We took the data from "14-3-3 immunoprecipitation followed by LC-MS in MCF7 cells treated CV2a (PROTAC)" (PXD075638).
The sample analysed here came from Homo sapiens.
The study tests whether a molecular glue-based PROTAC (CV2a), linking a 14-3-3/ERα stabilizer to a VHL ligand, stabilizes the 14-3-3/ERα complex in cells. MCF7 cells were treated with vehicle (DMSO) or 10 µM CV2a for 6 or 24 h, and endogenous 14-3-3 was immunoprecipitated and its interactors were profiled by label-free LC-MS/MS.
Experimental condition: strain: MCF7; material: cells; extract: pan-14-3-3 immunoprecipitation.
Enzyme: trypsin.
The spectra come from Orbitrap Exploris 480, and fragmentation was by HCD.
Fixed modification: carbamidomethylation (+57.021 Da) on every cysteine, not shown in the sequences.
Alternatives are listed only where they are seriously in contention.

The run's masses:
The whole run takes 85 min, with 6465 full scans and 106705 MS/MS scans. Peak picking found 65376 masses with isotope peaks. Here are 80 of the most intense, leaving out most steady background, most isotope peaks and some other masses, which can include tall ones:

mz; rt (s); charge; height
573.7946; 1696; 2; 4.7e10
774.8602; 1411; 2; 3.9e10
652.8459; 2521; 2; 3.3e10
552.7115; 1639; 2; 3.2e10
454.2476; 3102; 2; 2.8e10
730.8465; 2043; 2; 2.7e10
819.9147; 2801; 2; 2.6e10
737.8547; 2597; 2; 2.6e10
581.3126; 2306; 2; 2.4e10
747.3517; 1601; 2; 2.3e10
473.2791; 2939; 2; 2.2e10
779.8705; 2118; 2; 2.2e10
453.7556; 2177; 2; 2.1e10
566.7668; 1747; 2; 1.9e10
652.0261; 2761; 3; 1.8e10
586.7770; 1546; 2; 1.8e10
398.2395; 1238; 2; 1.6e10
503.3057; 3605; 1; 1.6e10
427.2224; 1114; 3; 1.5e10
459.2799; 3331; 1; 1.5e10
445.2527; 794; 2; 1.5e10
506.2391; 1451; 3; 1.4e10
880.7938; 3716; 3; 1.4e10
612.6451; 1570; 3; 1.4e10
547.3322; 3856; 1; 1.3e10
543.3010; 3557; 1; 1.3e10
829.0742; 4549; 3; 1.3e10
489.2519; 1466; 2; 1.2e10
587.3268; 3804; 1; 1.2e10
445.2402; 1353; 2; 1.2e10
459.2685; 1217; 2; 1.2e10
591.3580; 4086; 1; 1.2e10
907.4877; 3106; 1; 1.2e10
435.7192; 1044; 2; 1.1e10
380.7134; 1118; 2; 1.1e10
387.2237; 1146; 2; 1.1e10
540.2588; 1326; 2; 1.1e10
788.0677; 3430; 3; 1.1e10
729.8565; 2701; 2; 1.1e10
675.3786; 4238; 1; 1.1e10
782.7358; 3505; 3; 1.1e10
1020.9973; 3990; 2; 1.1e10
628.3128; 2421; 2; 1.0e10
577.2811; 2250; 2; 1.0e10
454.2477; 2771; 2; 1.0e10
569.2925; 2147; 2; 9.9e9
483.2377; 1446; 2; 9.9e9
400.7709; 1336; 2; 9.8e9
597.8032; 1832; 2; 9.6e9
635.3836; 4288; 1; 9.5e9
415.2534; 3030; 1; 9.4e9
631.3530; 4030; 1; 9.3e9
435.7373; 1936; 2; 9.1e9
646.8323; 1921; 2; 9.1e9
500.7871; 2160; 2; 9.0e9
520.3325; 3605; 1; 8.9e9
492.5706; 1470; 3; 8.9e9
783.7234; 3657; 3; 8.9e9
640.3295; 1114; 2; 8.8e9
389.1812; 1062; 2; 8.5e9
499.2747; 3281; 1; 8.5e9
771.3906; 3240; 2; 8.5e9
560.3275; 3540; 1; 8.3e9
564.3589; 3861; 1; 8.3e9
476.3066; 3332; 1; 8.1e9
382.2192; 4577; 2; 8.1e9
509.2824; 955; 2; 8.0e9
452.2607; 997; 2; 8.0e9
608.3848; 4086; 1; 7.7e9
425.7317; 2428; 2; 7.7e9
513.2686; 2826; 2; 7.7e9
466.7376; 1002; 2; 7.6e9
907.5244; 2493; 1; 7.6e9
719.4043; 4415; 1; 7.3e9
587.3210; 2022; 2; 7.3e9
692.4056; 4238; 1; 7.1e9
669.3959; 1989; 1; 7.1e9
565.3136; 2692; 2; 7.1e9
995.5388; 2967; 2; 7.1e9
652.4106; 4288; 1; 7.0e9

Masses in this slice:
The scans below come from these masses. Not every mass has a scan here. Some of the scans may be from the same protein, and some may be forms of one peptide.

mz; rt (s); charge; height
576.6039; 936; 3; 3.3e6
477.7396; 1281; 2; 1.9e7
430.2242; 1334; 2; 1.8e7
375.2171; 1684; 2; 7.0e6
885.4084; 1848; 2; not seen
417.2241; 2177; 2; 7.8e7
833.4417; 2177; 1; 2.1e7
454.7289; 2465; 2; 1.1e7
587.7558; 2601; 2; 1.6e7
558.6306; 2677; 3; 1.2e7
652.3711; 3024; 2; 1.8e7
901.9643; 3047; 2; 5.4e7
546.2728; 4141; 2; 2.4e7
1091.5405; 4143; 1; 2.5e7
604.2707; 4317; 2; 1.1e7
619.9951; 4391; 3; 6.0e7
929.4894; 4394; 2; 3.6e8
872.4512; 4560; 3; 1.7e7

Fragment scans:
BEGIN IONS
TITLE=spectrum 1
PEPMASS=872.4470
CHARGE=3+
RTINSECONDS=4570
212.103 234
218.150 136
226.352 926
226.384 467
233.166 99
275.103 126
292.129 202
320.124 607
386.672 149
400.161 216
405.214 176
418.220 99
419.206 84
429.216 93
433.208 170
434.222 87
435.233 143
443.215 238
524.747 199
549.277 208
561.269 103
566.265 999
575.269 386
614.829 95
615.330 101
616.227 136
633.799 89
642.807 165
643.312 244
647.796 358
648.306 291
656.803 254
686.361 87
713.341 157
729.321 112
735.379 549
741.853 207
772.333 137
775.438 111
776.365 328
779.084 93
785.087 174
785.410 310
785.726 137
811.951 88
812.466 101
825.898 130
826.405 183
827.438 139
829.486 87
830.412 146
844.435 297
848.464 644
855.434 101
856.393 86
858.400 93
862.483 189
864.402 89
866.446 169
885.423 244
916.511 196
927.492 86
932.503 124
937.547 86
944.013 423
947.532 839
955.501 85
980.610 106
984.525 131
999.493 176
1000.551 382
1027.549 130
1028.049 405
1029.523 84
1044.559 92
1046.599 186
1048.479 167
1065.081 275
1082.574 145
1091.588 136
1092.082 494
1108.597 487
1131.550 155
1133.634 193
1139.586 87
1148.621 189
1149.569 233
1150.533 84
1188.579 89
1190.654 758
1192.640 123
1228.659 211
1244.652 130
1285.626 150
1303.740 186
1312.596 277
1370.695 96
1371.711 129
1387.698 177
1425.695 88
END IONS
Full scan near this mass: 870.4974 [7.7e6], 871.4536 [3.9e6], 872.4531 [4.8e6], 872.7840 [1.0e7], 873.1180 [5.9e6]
Assigned peaks: 435.233 y3, 549.277 y4, 735.379 y6, 848.464 y7, 947.532 y8, 1046.599 y9, 1133.634 y10, 1190.654 y11, 1303.740 y12, 419.206 b3, 772.333 b6, 386.672 b6^2+, 885.423 b7, 443.215 b7^2+, 1048.479 b8, 524.747 b8^2+, 575.269 b9^2+, 1312.596 b10, 656.803 b10^2+, 1425.695 b11, 713.341 b11^2+, 741.853 b12^2+, 1139.586 b20^2+, 566.265 b9-H2O^2+, 647.796 b10-H2O^2+, 776.365 b13-H2O^2+, 825.898 b14-H2O^2+, 866.446 p-H2O^3+, 400.161 int FDH, 826.405 b14-H2O^2+ 13C
Sequences that fit:
1) RFDHSEIYTYIGSVVISVNPYR [99%]
Source protein: Unconventional myosin-Ib (MYO1B, O43795)

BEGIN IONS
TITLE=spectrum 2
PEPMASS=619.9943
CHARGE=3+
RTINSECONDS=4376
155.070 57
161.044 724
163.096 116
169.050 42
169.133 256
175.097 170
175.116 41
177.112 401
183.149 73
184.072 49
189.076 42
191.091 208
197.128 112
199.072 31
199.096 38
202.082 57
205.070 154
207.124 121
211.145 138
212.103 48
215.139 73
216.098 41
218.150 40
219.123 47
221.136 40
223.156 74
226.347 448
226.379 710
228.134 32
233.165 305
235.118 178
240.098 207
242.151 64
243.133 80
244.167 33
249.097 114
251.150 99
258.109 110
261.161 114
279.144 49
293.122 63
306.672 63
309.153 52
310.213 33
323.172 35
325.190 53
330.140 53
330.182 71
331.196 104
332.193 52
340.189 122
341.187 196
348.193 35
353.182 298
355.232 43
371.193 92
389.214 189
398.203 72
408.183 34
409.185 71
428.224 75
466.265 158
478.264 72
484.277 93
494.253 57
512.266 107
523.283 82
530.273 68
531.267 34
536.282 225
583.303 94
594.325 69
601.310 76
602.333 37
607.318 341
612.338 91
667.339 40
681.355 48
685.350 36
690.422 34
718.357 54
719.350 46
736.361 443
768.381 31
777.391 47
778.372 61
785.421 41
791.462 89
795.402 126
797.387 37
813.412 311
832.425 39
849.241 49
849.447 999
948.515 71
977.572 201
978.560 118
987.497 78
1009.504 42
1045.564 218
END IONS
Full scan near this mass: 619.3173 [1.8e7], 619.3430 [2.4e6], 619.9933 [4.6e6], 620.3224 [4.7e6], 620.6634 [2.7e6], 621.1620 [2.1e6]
Assigned peaks: 218.150 y2, 332.193 y3, 389.214 y4, 536.282 y5, 607.318 y6, 736.361 y7, 849.447 y8, 948.515 y9, 1045.564 y10, 523.283 y10^2+, 258.109 b2, 371.193 b3, 484.277 b4, 612.338 b5, 813.412 b7, 718.357 y7-H2O, 832.425 y8-NH3, 240.098 b2-H2O, 353.182 b3-H2O, 466.265 b4-H2O, 594.325 b5-H2O, 681.355 b6-H2O, 795.402 b7-H2O, 785.421 a7, 310.213 int PVL, 330.140 int QSN, 355.232 int QLL, 398.203 int SNPV
Sequences that fit:
1) EQLLQSNPVLEAFGNAK [99%]
Source protein: Unconventional myosin-Ib (MYO1B, O43795) (or a close relative)

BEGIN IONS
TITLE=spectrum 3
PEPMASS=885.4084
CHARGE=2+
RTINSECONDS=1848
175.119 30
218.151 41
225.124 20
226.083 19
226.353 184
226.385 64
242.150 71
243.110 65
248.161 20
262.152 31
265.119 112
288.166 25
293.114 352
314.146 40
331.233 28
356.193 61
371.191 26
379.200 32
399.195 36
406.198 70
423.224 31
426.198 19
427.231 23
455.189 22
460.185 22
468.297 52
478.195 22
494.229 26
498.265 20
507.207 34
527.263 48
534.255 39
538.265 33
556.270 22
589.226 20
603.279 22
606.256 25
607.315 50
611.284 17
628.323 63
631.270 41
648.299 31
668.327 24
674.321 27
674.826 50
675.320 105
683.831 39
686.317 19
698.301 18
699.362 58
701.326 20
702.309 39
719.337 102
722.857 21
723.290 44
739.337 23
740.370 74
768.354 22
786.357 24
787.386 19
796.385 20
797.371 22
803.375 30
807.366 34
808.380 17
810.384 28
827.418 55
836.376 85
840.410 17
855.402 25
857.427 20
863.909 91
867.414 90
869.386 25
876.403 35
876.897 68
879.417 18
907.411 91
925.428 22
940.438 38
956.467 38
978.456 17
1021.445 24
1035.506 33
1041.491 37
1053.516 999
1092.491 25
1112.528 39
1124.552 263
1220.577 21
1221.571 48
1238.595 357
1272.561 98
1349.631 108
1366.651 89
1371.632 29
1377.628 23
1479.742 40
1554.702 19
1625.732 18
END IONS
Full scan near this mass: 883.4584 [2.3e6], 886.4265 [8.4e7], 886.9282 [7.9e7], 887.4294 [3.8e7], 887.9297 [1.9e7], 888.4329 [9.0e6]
Assigned peaks: 175.119 y1, 262.152 y2, 538.265 y4, 675.320 y5, 803.375 y6, 940.438 y7, 1041.491 y8, 1112.528 y9, 1272.561 y10, 1371.632 y11, 686.317 y11^2+, 807.366 y13^2+, 399.195 b3, 498.265 b4, 786.357 y6-NH3, 876.403 p-H2O^2+, 876.897 p-NH3^2+
Sequences that fit:
1) (+43.01)-LNQVCATHQHFESR [40%]
2) none of these [60%]
Source protein: Unconventional myosin-Ib (MYO1B, O43795), if the peptide is right

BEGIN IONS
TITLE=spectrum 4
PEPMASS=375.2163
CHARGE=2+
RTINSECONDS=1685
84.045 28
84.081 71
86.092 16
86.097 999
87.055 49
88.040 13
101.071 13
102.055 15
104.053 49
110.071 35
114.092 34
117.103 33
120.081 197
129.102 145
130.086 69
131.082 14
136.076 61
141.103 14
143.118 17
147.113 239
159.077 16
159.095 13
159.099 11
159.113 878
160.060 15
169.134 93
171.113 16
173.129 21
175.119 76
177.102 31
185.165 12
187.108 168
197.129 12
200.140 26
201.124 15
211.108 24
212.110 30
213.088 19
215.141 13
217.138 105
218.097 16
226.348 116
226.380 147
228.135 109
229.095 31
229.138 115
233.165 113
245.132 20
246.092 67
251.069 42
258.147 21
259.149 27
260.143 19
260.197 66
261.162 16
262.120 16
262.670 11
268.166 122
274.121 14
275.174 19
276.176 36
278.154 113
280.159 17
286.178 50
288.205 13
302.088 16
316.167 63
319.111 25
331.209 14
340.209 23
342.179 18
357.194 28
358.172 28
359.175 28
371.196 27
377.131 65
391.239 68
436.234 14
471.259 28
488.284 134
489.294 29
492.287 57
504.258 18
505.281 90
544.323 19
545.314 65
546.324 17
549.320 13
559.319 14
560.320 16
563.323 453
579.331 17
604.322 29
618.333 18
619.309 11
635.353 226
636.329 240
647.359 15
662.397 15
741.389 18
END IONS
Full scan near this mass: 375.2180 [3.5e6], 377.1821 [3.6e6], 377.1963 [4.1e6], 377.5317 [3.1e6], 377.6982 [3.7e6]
Assigned peaks: 147.113 y1, 278.154 y2, 391.239 y3, 492.287 y4, 563.323 y5, 662.397 y6, 187.108 b2, 258.147 b3, 129.102 y1-H2O, 130.086 y1-NH3, 260.143 y2-H2O, 545.314 y5-H2O, 159.113 a2, 143.118 int VA-CO, 171.113 int VA, 197.129 int TL-H2O, 215.141 int TL, 217.138 int LM-CO, 245.132 int LM, 268.166 int ATL-H2O, 286.178 int ATL, 84.081 K-NH3 immonium, 86.097 L/I immonium, 104.053 M immonium
Sequences that fit:
1) SVATLMK [99%]
Source protein: Unconventional myosin-Ib (MYO1B, O43795)

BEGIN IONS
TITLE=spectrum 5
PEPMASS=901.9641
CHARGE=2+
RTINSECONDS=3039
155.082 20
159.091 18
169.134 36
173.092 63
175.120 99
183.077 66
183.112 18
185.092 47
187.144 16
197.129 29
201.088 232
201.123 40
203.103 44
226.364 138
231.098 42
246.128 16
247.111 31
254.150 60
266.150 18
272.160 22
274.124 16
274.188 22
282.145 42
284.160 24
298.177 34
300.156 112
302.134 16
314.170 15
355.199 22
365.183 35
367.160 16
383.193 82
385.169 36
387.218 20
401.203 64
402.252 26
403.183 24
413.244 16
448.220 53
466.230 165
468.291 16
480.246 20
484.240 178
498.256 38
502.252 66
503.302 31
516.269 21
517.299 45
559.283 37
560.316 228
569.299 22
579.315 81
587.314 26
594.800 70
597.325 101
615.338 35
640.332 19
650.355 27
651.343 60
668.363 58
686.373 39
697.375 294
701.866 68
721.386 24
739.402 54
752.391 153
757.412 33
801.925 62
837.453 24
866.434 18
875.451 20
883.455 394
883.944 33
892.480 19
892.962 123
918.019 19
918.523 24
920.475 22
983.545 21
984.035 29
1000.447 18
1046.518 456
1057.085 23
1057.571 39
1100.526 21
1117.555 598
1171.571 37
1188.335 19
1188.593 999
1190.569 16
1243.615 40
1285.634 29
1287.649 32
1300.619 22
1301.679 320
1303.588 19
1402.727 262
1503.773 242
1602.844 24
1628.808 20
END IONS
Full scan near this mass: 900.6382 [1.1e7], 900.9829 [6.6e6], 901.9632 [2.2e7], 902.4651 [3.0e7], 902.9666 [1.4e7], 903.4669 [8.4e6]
Assigned peaks: 175.120 y1, 274.188 y2, 560.316 y5, 697.375 y6, 883.455 y7, 1046.518 y8, 1117.555 y9, 559.283 y9^2+, 1188.593 y10, 594.800 y10^2+, 1301.679 y11, 651.343 y11^2+, 1402.727 y12, 701.866 y12^2+, 1503.773 y13, 752.391 y13^2+, 1602.844 y14, 801.925 y14^2+, 201.088 b2, 300.156 b3, 401.203 b4, 502.252 b5, 615.338 b6, 686.373 b7, 757.412 b8, 920.475 b9, 1243.615 b11, 1628.808 b15, 866.434 y7-NH3, 1100.526 y9-NH3, 1171.571 y10-NH3, 183.077 b2-H2O, 282.145 b3-H2O, 383.193 b4-H2O, 484.240 b5-H2O, 597.325 b6-H2O, 668.363 b7-H2O, 739.402 b8-H2O, 173.092 a2, 272.160 a3, 892.480 a9, 892.962 p-H2O^2+, 183.112 int VT-H2O, 185.092 int TT-H2O, 201.123 int VT, 203.103 int TT, 159.091 W immonium
Sequences that fit:
1) EAVTTIAAYWHGTQVR [99%]
Source protein: a variant or close relative of Unconventional myosin-Ib (MYO1B, O43795)

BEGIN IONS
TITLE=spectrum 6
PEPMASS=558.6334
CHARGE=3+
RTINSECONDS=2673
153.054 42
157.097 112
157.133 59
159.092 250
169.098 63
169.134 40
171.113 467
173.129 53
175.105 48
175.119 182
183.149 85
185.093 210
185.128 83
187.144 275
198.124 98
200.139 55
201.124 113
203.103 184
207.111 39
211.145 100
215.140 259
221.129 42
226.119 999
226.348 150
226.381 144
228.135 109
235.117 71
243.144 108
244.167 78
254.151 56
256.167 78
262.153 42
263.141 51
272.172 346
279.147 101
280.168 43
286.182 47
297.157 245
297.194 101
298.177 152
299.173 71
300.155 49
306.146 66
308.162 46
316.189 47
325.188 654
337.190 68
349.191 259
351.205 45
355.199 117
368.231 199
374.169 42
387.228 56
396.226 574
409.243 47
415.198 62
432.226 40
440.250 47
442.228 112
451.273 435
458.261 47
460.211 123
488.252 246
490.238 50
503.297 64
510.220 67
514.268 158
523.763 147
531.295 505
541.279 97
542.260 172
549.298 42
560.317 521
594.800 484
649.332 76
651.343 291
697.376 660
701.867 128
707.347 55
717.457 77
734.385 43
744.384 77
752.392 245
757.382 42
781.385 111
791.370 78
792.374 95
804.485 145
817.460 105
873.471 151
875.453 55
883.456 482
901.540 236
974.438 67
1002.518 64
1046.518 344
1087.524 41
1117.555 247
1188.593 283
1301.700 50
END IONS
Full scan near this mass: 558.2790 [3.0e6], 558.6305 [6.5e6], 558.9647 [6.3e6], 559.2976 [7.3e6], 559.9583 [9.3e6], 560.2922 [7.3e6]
Relative to scan 5, the neutral mass is about 129.04 Da lighter. Shared peaks include that scan's y7, y8, y9, y10, y10^2+, y11^2+, y12^2+ and y13^2+.
Assigned peaks: 175.119 y1, 503.297 y4, 560.317 y5, 697.376 y6, 349.191 y6^2+, 883.456 y7, 442.228 y7^2+, 1046.518 y8, 523.763 y8^2+, 1117.555 y9, 1188.593 y10, 594.800 y10^2+, 651.343 y11^2+, 701.867 y12^2+, 752.392 y13^2+, 171.113 b2, 243.144 y4-H2O^2+, 254.151 b3-H2O, 355.199 b4-H2O, 244.167 a3, 256.167 int IAA, 298.177 int TTI-H2O, 306.146 int AAY, 316.189 int TTI, 387.228 int TTIA, 159.092 W immonium
Sequences that fit:
1) AVTTIAAYWHGTQVR [99%]
Source protein: a variant or close relative of Unconventional myosin-Ib (MYO1B, O43795)

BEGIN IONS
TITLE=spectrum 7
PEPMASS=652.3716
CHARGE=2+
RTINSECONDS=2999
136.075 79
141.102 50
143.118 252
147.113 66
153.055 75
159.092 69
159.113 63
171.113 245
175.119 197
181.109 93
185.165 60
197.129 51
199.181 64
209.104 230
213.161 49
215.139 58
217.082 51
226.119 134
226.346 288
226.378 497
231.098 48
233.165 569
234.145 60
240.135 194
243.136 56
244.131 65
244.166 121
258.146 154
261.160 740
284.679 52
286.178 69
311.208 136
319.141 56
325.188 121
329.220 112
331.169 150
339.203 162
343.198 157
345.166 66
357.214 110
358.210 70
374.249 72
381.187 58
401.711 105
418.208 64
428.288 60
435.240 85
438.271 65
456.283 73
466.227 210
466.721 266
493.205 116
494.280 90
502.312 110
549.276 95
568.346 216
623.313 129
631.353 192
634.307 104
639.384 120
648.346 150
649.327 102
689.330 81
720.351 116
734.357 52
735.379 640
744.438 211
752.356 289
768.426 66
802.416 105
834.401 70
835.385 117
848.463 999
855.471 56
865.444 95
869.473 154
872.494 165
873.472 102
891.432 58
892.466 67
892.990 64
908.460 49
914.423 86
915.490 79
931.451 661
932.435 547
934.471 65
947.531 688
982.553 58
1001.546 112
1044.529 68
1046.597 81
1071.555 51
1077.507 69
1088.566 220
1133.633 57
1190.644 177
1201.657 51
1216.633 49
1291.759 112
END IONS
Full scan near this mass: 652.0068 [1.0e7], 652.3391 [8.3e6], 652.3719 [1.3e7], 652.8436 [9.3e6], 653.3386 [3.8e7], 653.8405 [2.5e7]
Compared with scan 1, this peptide measures about 1311.59 Da lighter. Recurring here: that scan's y3, y4, y6, y7, y8, y9, y10 and y11.
Assigned peaks: 175.119 y1, 435.240 y3, 549.276 y4, 648.346 y5, 735.379 y6, 848.463 y7, 947.531 y8, 1046.597 y9, 1133.633 y10, 1190.644 y11, 171.113 b2, 258.146 b3, 357.214 b4, 456.283 b5, 418.208 y3-NH3, 240.135 b3-H2O, 339.203 b4-H2O, 438.271 b5-H2O, 143.118 a2, 329.220 a4, 428.288 a5, 226.119 int GSV-H2O, 244.131 int GSV, 286.178 int SVV, 343.198 int GSVV, 136.075 Y immonium
Sequences that fit:
1) IGSVVISVNPYR [99%]
Source protein: Unconventional myosin-Ib (MYO1B, O43795)

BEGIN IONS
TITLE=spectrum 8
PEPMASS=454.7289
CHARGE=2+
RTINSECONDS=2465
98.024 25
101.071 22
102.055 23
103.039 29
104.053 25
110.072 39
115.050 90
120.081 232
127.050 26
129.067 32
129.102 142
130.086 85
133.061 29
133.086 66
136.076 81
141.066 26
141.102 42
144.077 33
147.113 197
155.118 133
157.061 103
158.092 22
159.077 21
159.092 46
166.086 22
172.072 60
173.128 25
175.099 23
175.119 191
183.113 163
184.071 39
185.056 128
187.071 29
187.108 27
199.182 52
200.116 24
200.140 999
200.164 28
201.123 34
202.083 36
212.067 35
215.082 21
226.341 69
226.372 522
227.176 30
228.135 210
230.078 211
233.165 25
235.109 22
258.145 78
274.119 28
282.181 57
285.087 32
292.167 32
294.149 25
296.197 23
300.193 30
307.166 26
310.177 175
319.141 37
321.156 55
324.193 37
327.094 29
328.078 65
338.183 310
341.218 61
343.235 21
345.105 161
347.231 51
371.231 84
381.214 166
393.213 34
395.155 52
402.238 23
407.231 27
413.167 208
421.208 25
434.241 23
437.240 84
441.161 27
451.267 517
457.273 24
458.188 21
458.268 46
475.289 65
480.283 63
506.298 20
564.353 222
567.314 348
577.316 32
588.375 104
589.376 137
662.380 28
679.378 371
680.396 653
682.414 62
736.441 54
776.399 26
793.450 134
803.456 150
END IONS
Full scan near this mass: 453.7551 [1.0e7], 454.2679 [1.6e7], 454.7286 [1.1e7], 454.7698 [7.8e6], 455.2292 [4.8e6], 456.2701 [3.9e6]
Assigned peaks: 175.119 y1, 338.183 y2, 451.267 y3, 564.353 y4, 679.378 y5, 230.078 b2, 345.105 b3, 458.188 b4, 158.092 y1-NH3, 321.156 y2-NH3, 434.241 y3-NH3, 776.399 y6-H2O, 212.067 b2-H2O, 327.094 b3-H2O, 328.078 b3-NH3, 441.161 b4-NH3, 202.083 a2, 136.076 Y immonium
Sequences that fit:
1) NN(+0.98)DLLYR [80%]
2) N(+0.98)NDLLYR [20%]
Positional isomers that this scan does not fully resolve.
Source protein: Unconventional myosin-Ib (MYO1B, O43795) (or a close relative)

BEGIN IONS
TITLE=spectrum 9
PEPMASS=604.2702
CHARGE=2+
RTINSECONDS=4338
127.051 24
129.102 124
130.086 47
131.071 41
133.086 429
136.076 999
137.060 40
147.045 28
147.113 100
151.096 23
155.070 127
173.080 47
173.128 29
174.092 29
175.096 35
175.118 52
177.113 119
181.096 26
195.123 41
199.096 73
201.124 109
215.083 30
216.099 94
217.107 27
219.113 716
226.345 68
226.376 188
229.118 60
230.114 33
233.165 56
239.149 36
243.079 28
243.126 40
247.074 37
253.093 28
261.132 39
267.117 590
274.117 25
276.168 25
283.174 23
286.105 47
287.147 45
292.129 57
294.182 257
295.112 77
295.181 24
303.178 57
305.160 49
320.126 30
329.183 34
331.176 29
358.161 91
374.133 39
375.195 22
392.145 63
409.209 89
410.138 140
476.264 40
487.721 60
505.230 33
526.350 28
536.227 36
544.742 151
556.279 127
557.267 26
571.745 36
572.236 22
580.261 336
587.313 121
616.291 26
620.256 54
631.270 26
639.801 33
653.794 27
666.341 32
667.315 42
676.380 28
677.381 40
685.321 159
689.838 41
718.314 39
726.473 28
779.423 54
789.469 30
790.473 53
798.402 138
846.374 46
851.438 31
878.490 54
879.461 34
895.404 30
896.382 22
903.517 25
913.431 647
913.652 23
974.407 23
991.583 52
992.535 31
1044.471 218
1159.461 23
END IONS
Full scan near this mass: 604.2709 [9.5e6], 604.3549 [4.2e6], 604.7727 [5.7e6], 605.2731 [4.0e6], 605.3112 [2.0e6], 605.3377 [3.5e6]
Assigned peaks: 147.113 y1, 294.182 y2, 409.209 y3, 556.279 y4, 685.321 y5, 798.402 y6, 913.431 y7, 1044.471 y8, 295.112 b2, 410.138 b3, 129.102 y1-H2O, 130.086 y1-NH3, 667.315 y5-H2O, 267.117 a2, 201.124 int DI-CO, 229.118 int DI, 247.074 int MD, 358.161 int DIE, 374.133 int EFD-H2O, 392.145 int EFD, 505.230 int DIEF, 136.076 Y immonium
Sequences that fit:
1) YMDIEFDFK [99%]
Source protein: Unconventional myosin-Ib (MYO1B, O43795) (or a close relative)

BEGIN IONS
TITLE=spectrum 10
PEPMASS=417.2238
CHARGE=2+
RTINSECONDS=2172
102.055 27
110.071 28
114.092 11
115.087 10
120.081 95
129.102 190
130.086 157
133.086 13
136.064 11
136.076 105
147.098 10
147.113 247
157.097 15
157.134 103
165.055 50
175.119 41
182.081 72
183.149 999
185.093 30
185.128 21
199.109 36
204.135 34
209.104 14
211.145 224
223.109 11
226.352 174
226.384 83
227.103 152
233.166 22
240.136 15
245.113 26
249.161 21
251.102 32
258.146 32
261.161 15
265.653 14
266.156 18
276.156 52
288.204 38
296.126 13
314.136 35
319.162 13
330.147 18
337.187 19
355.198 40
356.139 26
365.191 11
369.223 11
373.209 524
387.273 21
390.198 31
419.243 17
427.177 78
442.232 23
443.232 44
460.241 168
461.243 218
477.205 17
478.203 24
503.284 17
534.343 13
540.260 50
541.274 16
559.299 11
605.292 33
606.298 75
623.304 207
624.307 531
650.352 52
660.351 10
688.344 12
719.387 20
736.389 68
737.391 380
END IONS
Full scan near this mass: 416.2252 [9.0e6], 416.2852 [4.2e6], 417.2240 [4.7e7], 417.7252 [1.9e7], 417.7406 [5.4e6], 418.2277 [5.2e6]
Assigned peaks: 147.113 y1, 276.156 y2, 373.209 y3, 460.241 y4, 623.304 y5, 736.389 y6, 211.145 b2, 461.243 b4, 129.102 y1-H2O, 130.086 y1-NH3, 258.146 y2-H2O, 355.198 y3-H2O, 442.232 y4-H2O, 605.292 y5-H2O, 443.232 b4-H2O, 183.149 a2, 157.097 int SP-CO, 185.093 int SP, 199.109 int PE-CO, 223.109 int YS-CO, 227.103 int PE, 251.102 int YS, 296.126 int SPE-H2O, 314.136 int SPE, 102.055 E immonium, 136.076 Y immonium
Sequences that fit:
1) PIYSPEK [99%]
Source protein: Unconventional myosin-Ib (MYO1B, O43795)

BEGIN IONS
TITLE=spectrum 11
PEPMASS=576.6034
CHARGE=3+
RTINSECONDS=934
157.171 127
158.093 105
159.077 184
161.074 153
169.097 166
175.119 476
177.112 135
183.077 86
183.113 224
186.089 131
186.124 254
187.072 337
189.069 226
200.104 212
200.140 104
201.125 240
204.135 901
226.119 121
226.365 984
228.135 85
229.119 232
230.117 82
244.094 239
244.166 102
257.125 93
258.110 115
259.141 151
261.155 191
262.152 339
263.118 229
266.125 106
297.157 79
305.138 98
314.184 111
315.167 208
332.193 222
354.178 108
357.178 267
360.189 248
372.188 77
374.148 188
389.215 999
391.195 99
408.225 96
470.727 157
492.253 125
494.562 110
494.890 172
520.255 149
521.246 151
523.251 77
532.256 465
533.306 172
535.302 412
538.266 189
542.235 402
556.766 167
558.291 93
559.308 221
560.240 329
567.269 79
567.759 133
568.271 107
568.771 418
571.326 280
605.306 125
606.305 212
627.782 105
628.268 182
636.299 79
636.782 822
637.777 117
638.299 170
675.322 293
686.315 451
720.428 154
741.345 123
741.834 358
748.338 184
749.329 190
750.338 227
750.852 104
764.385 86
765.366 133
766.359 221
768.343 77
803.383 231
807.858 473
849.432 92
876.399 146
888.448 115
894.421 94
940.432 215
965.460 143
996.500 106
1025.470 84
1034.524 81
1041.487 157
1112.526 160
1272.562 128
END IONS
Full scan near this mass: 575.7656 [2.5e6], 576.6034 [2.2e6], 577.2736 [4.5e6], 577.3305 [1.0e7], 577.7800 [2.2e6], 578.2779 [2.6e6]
Assigned peaks: 175.119 y1, 262.152 y2, 391.195 y3, 538.266 y4, 675.322 y5, 803.383 y6, 940.432 y7, 470.727 y7^2+, 1041.487 y8, 521.246 y8^2+, 1112.526 y9, 556.766 y9^2+, 1272.562 y10, 636.782 y10^2+, 686.315 y11^2+, 750.338 y12^2+, 807.858 y13^2+, 229.119 b2, 357.178 b3, 158.093 y1-NH3, 520.255 y4-H2O, 627.782 y10-H2O^2+, 628.268 y10-NH3^2+, 741.345 y12-H2O^2+, 741.834 y12-NH3^2+, 768.343 b13-H2O^2+, 201.125 a2, 542.235 int QHFE
Sequences that fit:
1) LN(+0.98)QVCATHQHFESR [98%]
Source protein: Unconventional myosin-Ib (MYO1B, O43795)

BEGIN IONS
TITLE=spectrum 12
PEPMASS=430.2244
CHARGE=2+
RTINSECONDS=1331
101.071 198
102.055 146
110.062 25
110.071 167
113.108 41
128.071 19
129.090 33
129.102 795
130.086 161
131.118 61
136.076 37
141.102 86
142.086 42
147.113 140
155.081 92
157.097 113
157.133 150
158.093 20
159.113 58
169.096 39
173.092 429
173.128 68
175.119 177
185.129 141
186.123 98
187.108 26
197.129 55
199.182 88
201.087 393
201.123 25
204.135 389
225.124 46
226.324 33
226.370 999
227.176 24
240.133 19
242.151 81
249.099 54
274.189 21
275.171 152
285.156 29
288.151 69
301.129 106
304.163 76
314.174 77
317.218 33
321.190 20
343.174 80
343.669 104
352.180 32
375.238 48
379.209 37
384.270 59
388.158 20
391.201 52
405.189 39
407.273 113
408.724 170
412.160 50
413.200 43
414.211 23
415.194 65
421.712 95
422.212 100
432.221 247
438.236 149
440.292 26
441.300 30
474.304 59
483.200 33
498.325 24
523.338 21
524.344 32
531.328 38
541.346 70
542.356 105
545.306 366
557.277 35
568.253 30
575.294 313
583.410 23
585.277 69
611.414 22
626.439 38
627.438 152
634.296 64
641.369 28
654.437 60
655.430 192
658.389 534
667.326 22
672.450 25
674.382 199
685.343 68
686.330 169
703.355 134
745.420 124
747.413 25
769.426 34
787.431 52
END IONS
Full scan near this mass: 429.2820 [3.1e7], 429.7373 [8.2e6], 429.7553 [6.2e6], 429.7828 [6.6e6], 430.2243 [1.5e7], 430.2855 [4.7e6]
Assigned peaks: 147.113 y1, 204.135 y2, 275.171 y3, 438.236 y4, 575.294 y5, 288.151 y5^2+, 703.355 y6, 352.180 y6^2+, 157.097 b1, 285.156 b2, 422.212 b3, 585.277 b4, 130.086 y1-NH3, 186.123 y2-H2O, 187.108 y2-NH3, 686.330 y6-NH3, 343.669 y6-NH3^2+, 405.189 b3-NH3, 568.253 b4-NH3, 129.102 a1, 421.712 p-NH3^2+, 101.071 Q immonium, 110.071 H immonium, 136.076 Y immonium
Sequences that fit:
1) (+43.01)-IQHYAGK [90%]
Source protein: Unconventional myosin-Ib (MYO1B, O43795) (or a close relative)

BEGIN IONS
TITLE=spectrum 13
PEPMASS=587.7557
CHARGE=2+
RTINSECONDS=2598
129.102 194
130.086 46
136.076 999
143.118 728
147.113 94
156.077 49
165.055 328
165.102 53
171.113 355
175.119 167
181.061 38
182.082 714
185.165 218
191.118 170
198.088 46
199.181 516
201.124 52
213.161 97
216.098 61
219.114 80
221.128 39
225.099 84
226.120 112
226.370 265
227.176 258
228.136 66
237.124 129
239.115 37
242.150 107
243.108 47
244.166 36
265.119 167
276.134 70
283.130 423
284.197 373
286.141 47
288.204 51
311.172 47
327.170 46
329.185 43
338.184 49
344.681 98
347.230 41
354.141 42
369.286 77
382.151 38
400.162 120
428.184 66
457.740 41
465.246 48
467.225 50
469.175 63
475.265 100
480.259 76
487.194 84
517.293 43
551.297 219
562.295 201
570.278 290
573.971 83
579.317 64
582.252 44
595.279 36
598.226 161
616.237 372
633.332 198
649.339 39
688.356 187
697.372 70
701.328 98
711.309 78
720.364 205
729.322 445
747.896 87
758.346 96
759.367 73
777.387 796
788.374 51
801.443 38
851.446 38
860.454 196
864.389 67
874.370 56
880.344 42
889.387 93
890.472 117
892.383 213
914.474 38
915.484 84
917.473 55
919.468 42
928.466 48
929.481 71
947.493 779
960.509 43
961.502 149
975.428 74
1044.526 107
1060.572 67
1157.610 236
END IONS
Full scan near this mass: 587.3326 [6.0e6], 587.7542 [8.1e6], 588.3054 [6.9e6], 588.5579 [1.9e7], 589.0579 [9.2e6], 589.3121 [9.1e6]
Assigned peaks: 182.082 y1, 283.130 y2, 400.162 b3, 487.194 b4, 616.237 b5, 729.322 b6, 892.383 b7, 265.119 y2-H2O, 428.184 y3-H2O, 382.151 b3-H2O, 598.226 b5-H2O, 711.309 b6-H2O, 874.370 b7-H2O, 975.428 b8-H2O, 701.328 a6, 864.389 a7, 354.141 int HSE, 467.225 int HSEI, 136.076 Y immonium
Sequences that fit:
1) FDHSEIYTY [99%]
Source protein: Unconventional myosin-Ib (MYO1B, O43795)

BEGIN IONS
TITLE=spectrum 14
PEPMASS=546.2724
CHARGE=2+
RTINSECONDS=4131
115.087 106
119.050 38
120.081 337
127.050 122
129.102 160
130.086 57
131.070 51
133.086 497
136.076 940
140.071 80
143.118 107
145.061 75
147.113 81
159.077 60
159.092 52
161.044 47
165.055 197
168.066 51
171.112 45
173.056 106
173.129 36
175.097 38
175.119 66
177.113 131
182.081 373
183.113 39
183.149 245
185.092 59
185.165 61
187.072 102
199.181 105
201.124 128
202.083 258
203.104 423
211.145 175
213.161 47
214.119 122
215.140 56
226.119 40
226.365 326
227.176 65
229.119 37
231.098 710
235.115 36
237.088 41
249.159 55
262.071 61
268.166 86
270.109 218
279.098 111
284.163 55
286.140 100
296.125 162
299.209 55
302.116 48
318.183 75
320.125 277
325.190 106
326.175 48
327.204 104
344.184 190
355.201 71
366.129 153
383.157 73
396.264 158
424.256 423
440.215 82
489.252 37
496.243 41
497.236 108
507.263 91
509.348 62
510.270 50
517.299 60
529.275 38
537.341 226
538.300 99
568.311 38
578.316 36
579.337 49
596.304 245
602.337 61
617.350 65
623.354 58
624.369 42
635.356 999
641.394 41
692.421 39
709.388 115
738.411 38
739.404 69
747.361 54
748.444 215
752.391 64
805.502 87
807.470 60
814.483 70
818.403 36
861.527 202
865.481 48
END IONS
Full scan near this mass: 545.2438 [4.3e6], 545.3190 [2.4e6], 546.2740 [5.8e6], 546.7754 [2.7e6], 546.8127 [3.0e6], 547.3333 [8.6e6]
Assigned peaks: 182.081 y1, 296.125 y2, 383.157 y3, 496.243 y4, 173.056 b2, 270.109 b3, 440.215 b5, 497.236 b6, 596.304 b7, 709.388 b8, 279.098 y2-NH3, 366.129 y3-NH3, 145.061 a2, 568.311 a7, 214.119 int GGV, 268.166 int PLG, 325.190 int PLGG, 327.204 int LGGV, 424.256 int PLGGV, 537.341 int PLGGVI, 136.076 Y immonium
Sequences that fit:
1) GDPLGGVISNY [99%]
Source protein: Unconventional myosin-Ib (MYO1B, O43795)

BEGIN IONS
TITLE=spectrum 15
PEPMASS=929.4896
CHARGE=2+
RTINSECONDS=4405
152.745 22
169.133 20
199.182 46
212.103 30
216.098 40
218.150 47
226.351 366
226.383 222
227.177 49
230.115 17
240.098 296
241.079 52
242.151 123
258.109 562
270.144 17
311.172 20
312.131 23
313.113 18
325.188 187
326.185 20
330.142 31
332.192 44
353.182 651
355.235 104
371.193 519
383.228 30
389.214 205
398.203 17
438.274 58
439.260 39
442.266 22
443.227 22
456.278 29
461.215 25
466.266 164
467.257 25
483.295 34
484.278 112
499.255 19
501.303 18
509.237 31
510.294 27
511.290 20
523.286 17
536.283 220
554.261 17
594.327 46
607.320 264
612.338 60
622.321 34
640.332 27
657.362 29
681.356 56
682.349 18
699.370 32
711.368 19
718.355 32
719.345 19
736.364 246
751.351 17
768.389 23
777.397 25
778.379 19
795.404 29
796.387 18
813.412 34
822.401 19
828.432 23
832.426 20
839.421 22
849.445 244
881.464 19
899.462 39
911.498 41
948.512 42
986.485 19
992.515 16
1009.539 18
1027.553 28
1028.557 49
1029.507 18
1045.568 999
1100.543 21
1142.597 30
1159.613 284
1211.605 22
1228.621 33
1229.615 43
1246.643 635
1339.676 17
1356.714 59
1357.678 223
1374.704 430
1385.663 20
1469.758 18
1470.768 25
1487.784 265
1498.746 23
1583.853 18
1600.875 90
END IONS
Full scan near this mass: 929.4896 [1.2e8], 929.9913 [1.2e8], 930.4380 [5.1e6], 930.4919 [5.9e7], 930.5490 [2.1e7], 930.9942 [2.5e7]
Same neutral mass as scan 2, at another charge and at about the same time. Shared peaks include scan 2's y4, y5, y6, y7, y8, y9, y10 and y10^2+.
Assigned peaks: 218.150 y2, 332.192 y3, 389.214 y4, 536.283 y5, 607.320 y6, 736.364 y7, 849.445 y8, 948.512 y9, 1045.568 y10, 523.286 y10^2+, 1159.613 y11, 1246.643 y12, 1374.704 y13, 1487.784 y14, 1600.875 y15, 258.109 b2, 371.193 b3, 484.278 b4, 612.338 b5, 699.370 b6, 813.412 b7, 1009.539 b9, 1469.758 b13, 718.355 y7-H2O, 832.426 y8-NH3, 1027.553 y10-H2O, 1228.621 y12-H2O, 1229.615 y12-NH3, 1357.678 y13-NH3, 1470.768 y14-NH3, 1583.853 y15-NH3, 240.098 b2-H2O, 241.079 b2-NH3, 353.182 b3-H2O, 466.266 b4-H2O, 594.327 b5-H2O, 681.356 b6-H2O, 795.404 b7-H2O, 796.387 b7-NH3, 992.515 b9-NH3, 230.115 a2, 456.278 a4, 199.182 int LL-CO, 212.103 int NP, 216.098 int QS, 227.177 int LL, 242.151 int QL, 311.172 int NPV, 312.131 int QSN-H2O, 330.142 int QSN, 355.235 int QLL, 398.203 int SNPV, 442.266 int LLQS, 443.227 int LQSN, 483.295 int QLLQ, 510.294 int PVLEA, 657.362 int PVLEAF
Sequences that fit:
1) EQLLQSNPVLEAFGNAK [99%]
Source protein: Unconventional myosin-Ib (MYO1B, O43795) (or a close relative)

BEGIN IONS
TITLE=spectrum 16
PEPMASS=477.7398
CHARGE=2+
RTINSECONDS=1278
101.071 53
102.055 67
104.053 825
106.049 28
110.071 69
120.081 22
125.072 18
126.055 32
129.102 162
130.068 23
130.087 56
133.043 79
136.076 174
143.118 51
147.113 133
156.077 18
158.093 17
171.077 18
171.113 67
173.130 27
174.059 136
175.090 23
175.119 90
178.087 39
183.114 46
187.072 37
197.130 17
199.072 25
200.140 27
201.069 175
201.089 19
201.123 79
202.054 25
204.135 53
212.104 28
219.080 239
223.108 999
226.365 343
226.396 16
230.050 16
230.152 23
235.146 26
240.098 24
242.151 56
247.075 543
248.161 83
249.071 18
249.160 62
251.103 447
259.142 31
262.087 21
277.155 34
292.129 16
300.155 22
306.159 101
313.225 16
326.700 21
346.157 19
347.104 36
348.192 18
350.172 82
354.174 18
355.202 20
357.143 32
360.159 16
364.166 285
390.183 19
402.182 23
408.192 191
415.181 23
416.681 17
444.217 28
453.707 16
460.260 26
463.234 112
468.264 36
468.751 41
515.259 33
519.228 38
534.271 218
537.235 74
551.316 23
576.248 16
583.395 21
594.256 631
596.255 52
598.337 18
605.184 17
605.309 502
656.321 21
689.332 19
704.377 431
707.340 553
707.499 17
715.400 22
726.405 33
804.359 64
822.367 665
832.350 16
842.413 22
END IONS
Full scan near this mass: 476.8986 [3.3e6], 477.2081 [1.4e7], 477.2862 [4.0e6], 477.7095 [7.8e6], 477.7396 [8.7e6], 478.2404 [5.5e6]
Assigned peaks: 147.113 y1, 204.135 y2, 364.166 y3, 463.234 y4, 534.271 y5, 605.309 y6, 704.377 y7, 251.103 b2, 350.172 b3, 129.102 y1-H2O, 130.087 y1-NH3, 346.157 y3-H2O, 223.108 a2, 242.151 int VAA, 402.182 int AAVC, 133.043 C(cam) immonium, 136.076 Y immonium
Sequences that fit:
1) SYVAAVCGK [99%]
Source protein: Unconventional myosin-Ib (MYO1B, O43795) (or a close relative)

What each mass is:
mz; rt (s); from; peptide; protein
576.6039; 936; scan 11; LN(+0.98)QVCATHQHFESR; MYO1B
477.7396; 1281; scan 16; SYVAAVCGK; MYO1B (or a close relative)
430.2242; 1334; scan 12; (+43.01)-IQHYAGK; MYO1B (or a close relative)
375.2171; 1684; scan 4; SVATLMK; MYO1B
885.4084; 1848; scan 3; (+43.01)-LNQVCATHQHFESR (only a guess); MYO1B, if the peptide is right
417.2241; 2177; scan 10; PIYSPEK; MYO1B
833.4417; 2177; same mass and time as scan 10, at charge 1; PIYSPEK; MYO1B
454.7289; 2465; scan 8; NN(+0.98)DLLYR (site uncertain); MYO1B (or a close relative)
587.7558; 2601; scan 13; FDHSEIYTY; MYO1B
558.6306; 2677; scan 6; AVTTIAAYWHGTQVR; a variant or close relative of MYO1B
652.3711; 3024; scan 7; IGSVVISVNPYR; MYO1B
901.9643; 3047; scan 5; EAVTTIAAYWHGTQVR; a variant or close relative of MYO1B
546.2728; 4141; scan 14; GDPLGGVISNY; MYO1B
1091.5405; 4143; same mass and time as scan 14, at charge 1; GDPLGGVISNY; MYO1B
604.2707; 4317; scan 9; YMDIEFDFK; MYO1B (or a close relative)
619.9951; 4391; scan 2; EQLLQSNPVLEAFGNAK; MYO1B (or a close relative)
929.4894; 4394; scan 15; EQLLQSNPVLEAFGNAK; MYO1B (or a close relative)
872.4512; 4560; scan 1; RFDHSEIYTYIGSVVISVNPYR; MYO1B

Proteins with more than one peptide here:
- Scans 1, 2, 4, 5, 6, 7, 8, 9, 10, 11, 12, 13, 14, 15 and 16: 14 peptides of Unconventional myosin-Ib (MYO1B, O43795) or of its close relatives. Scan 3 may belong here too.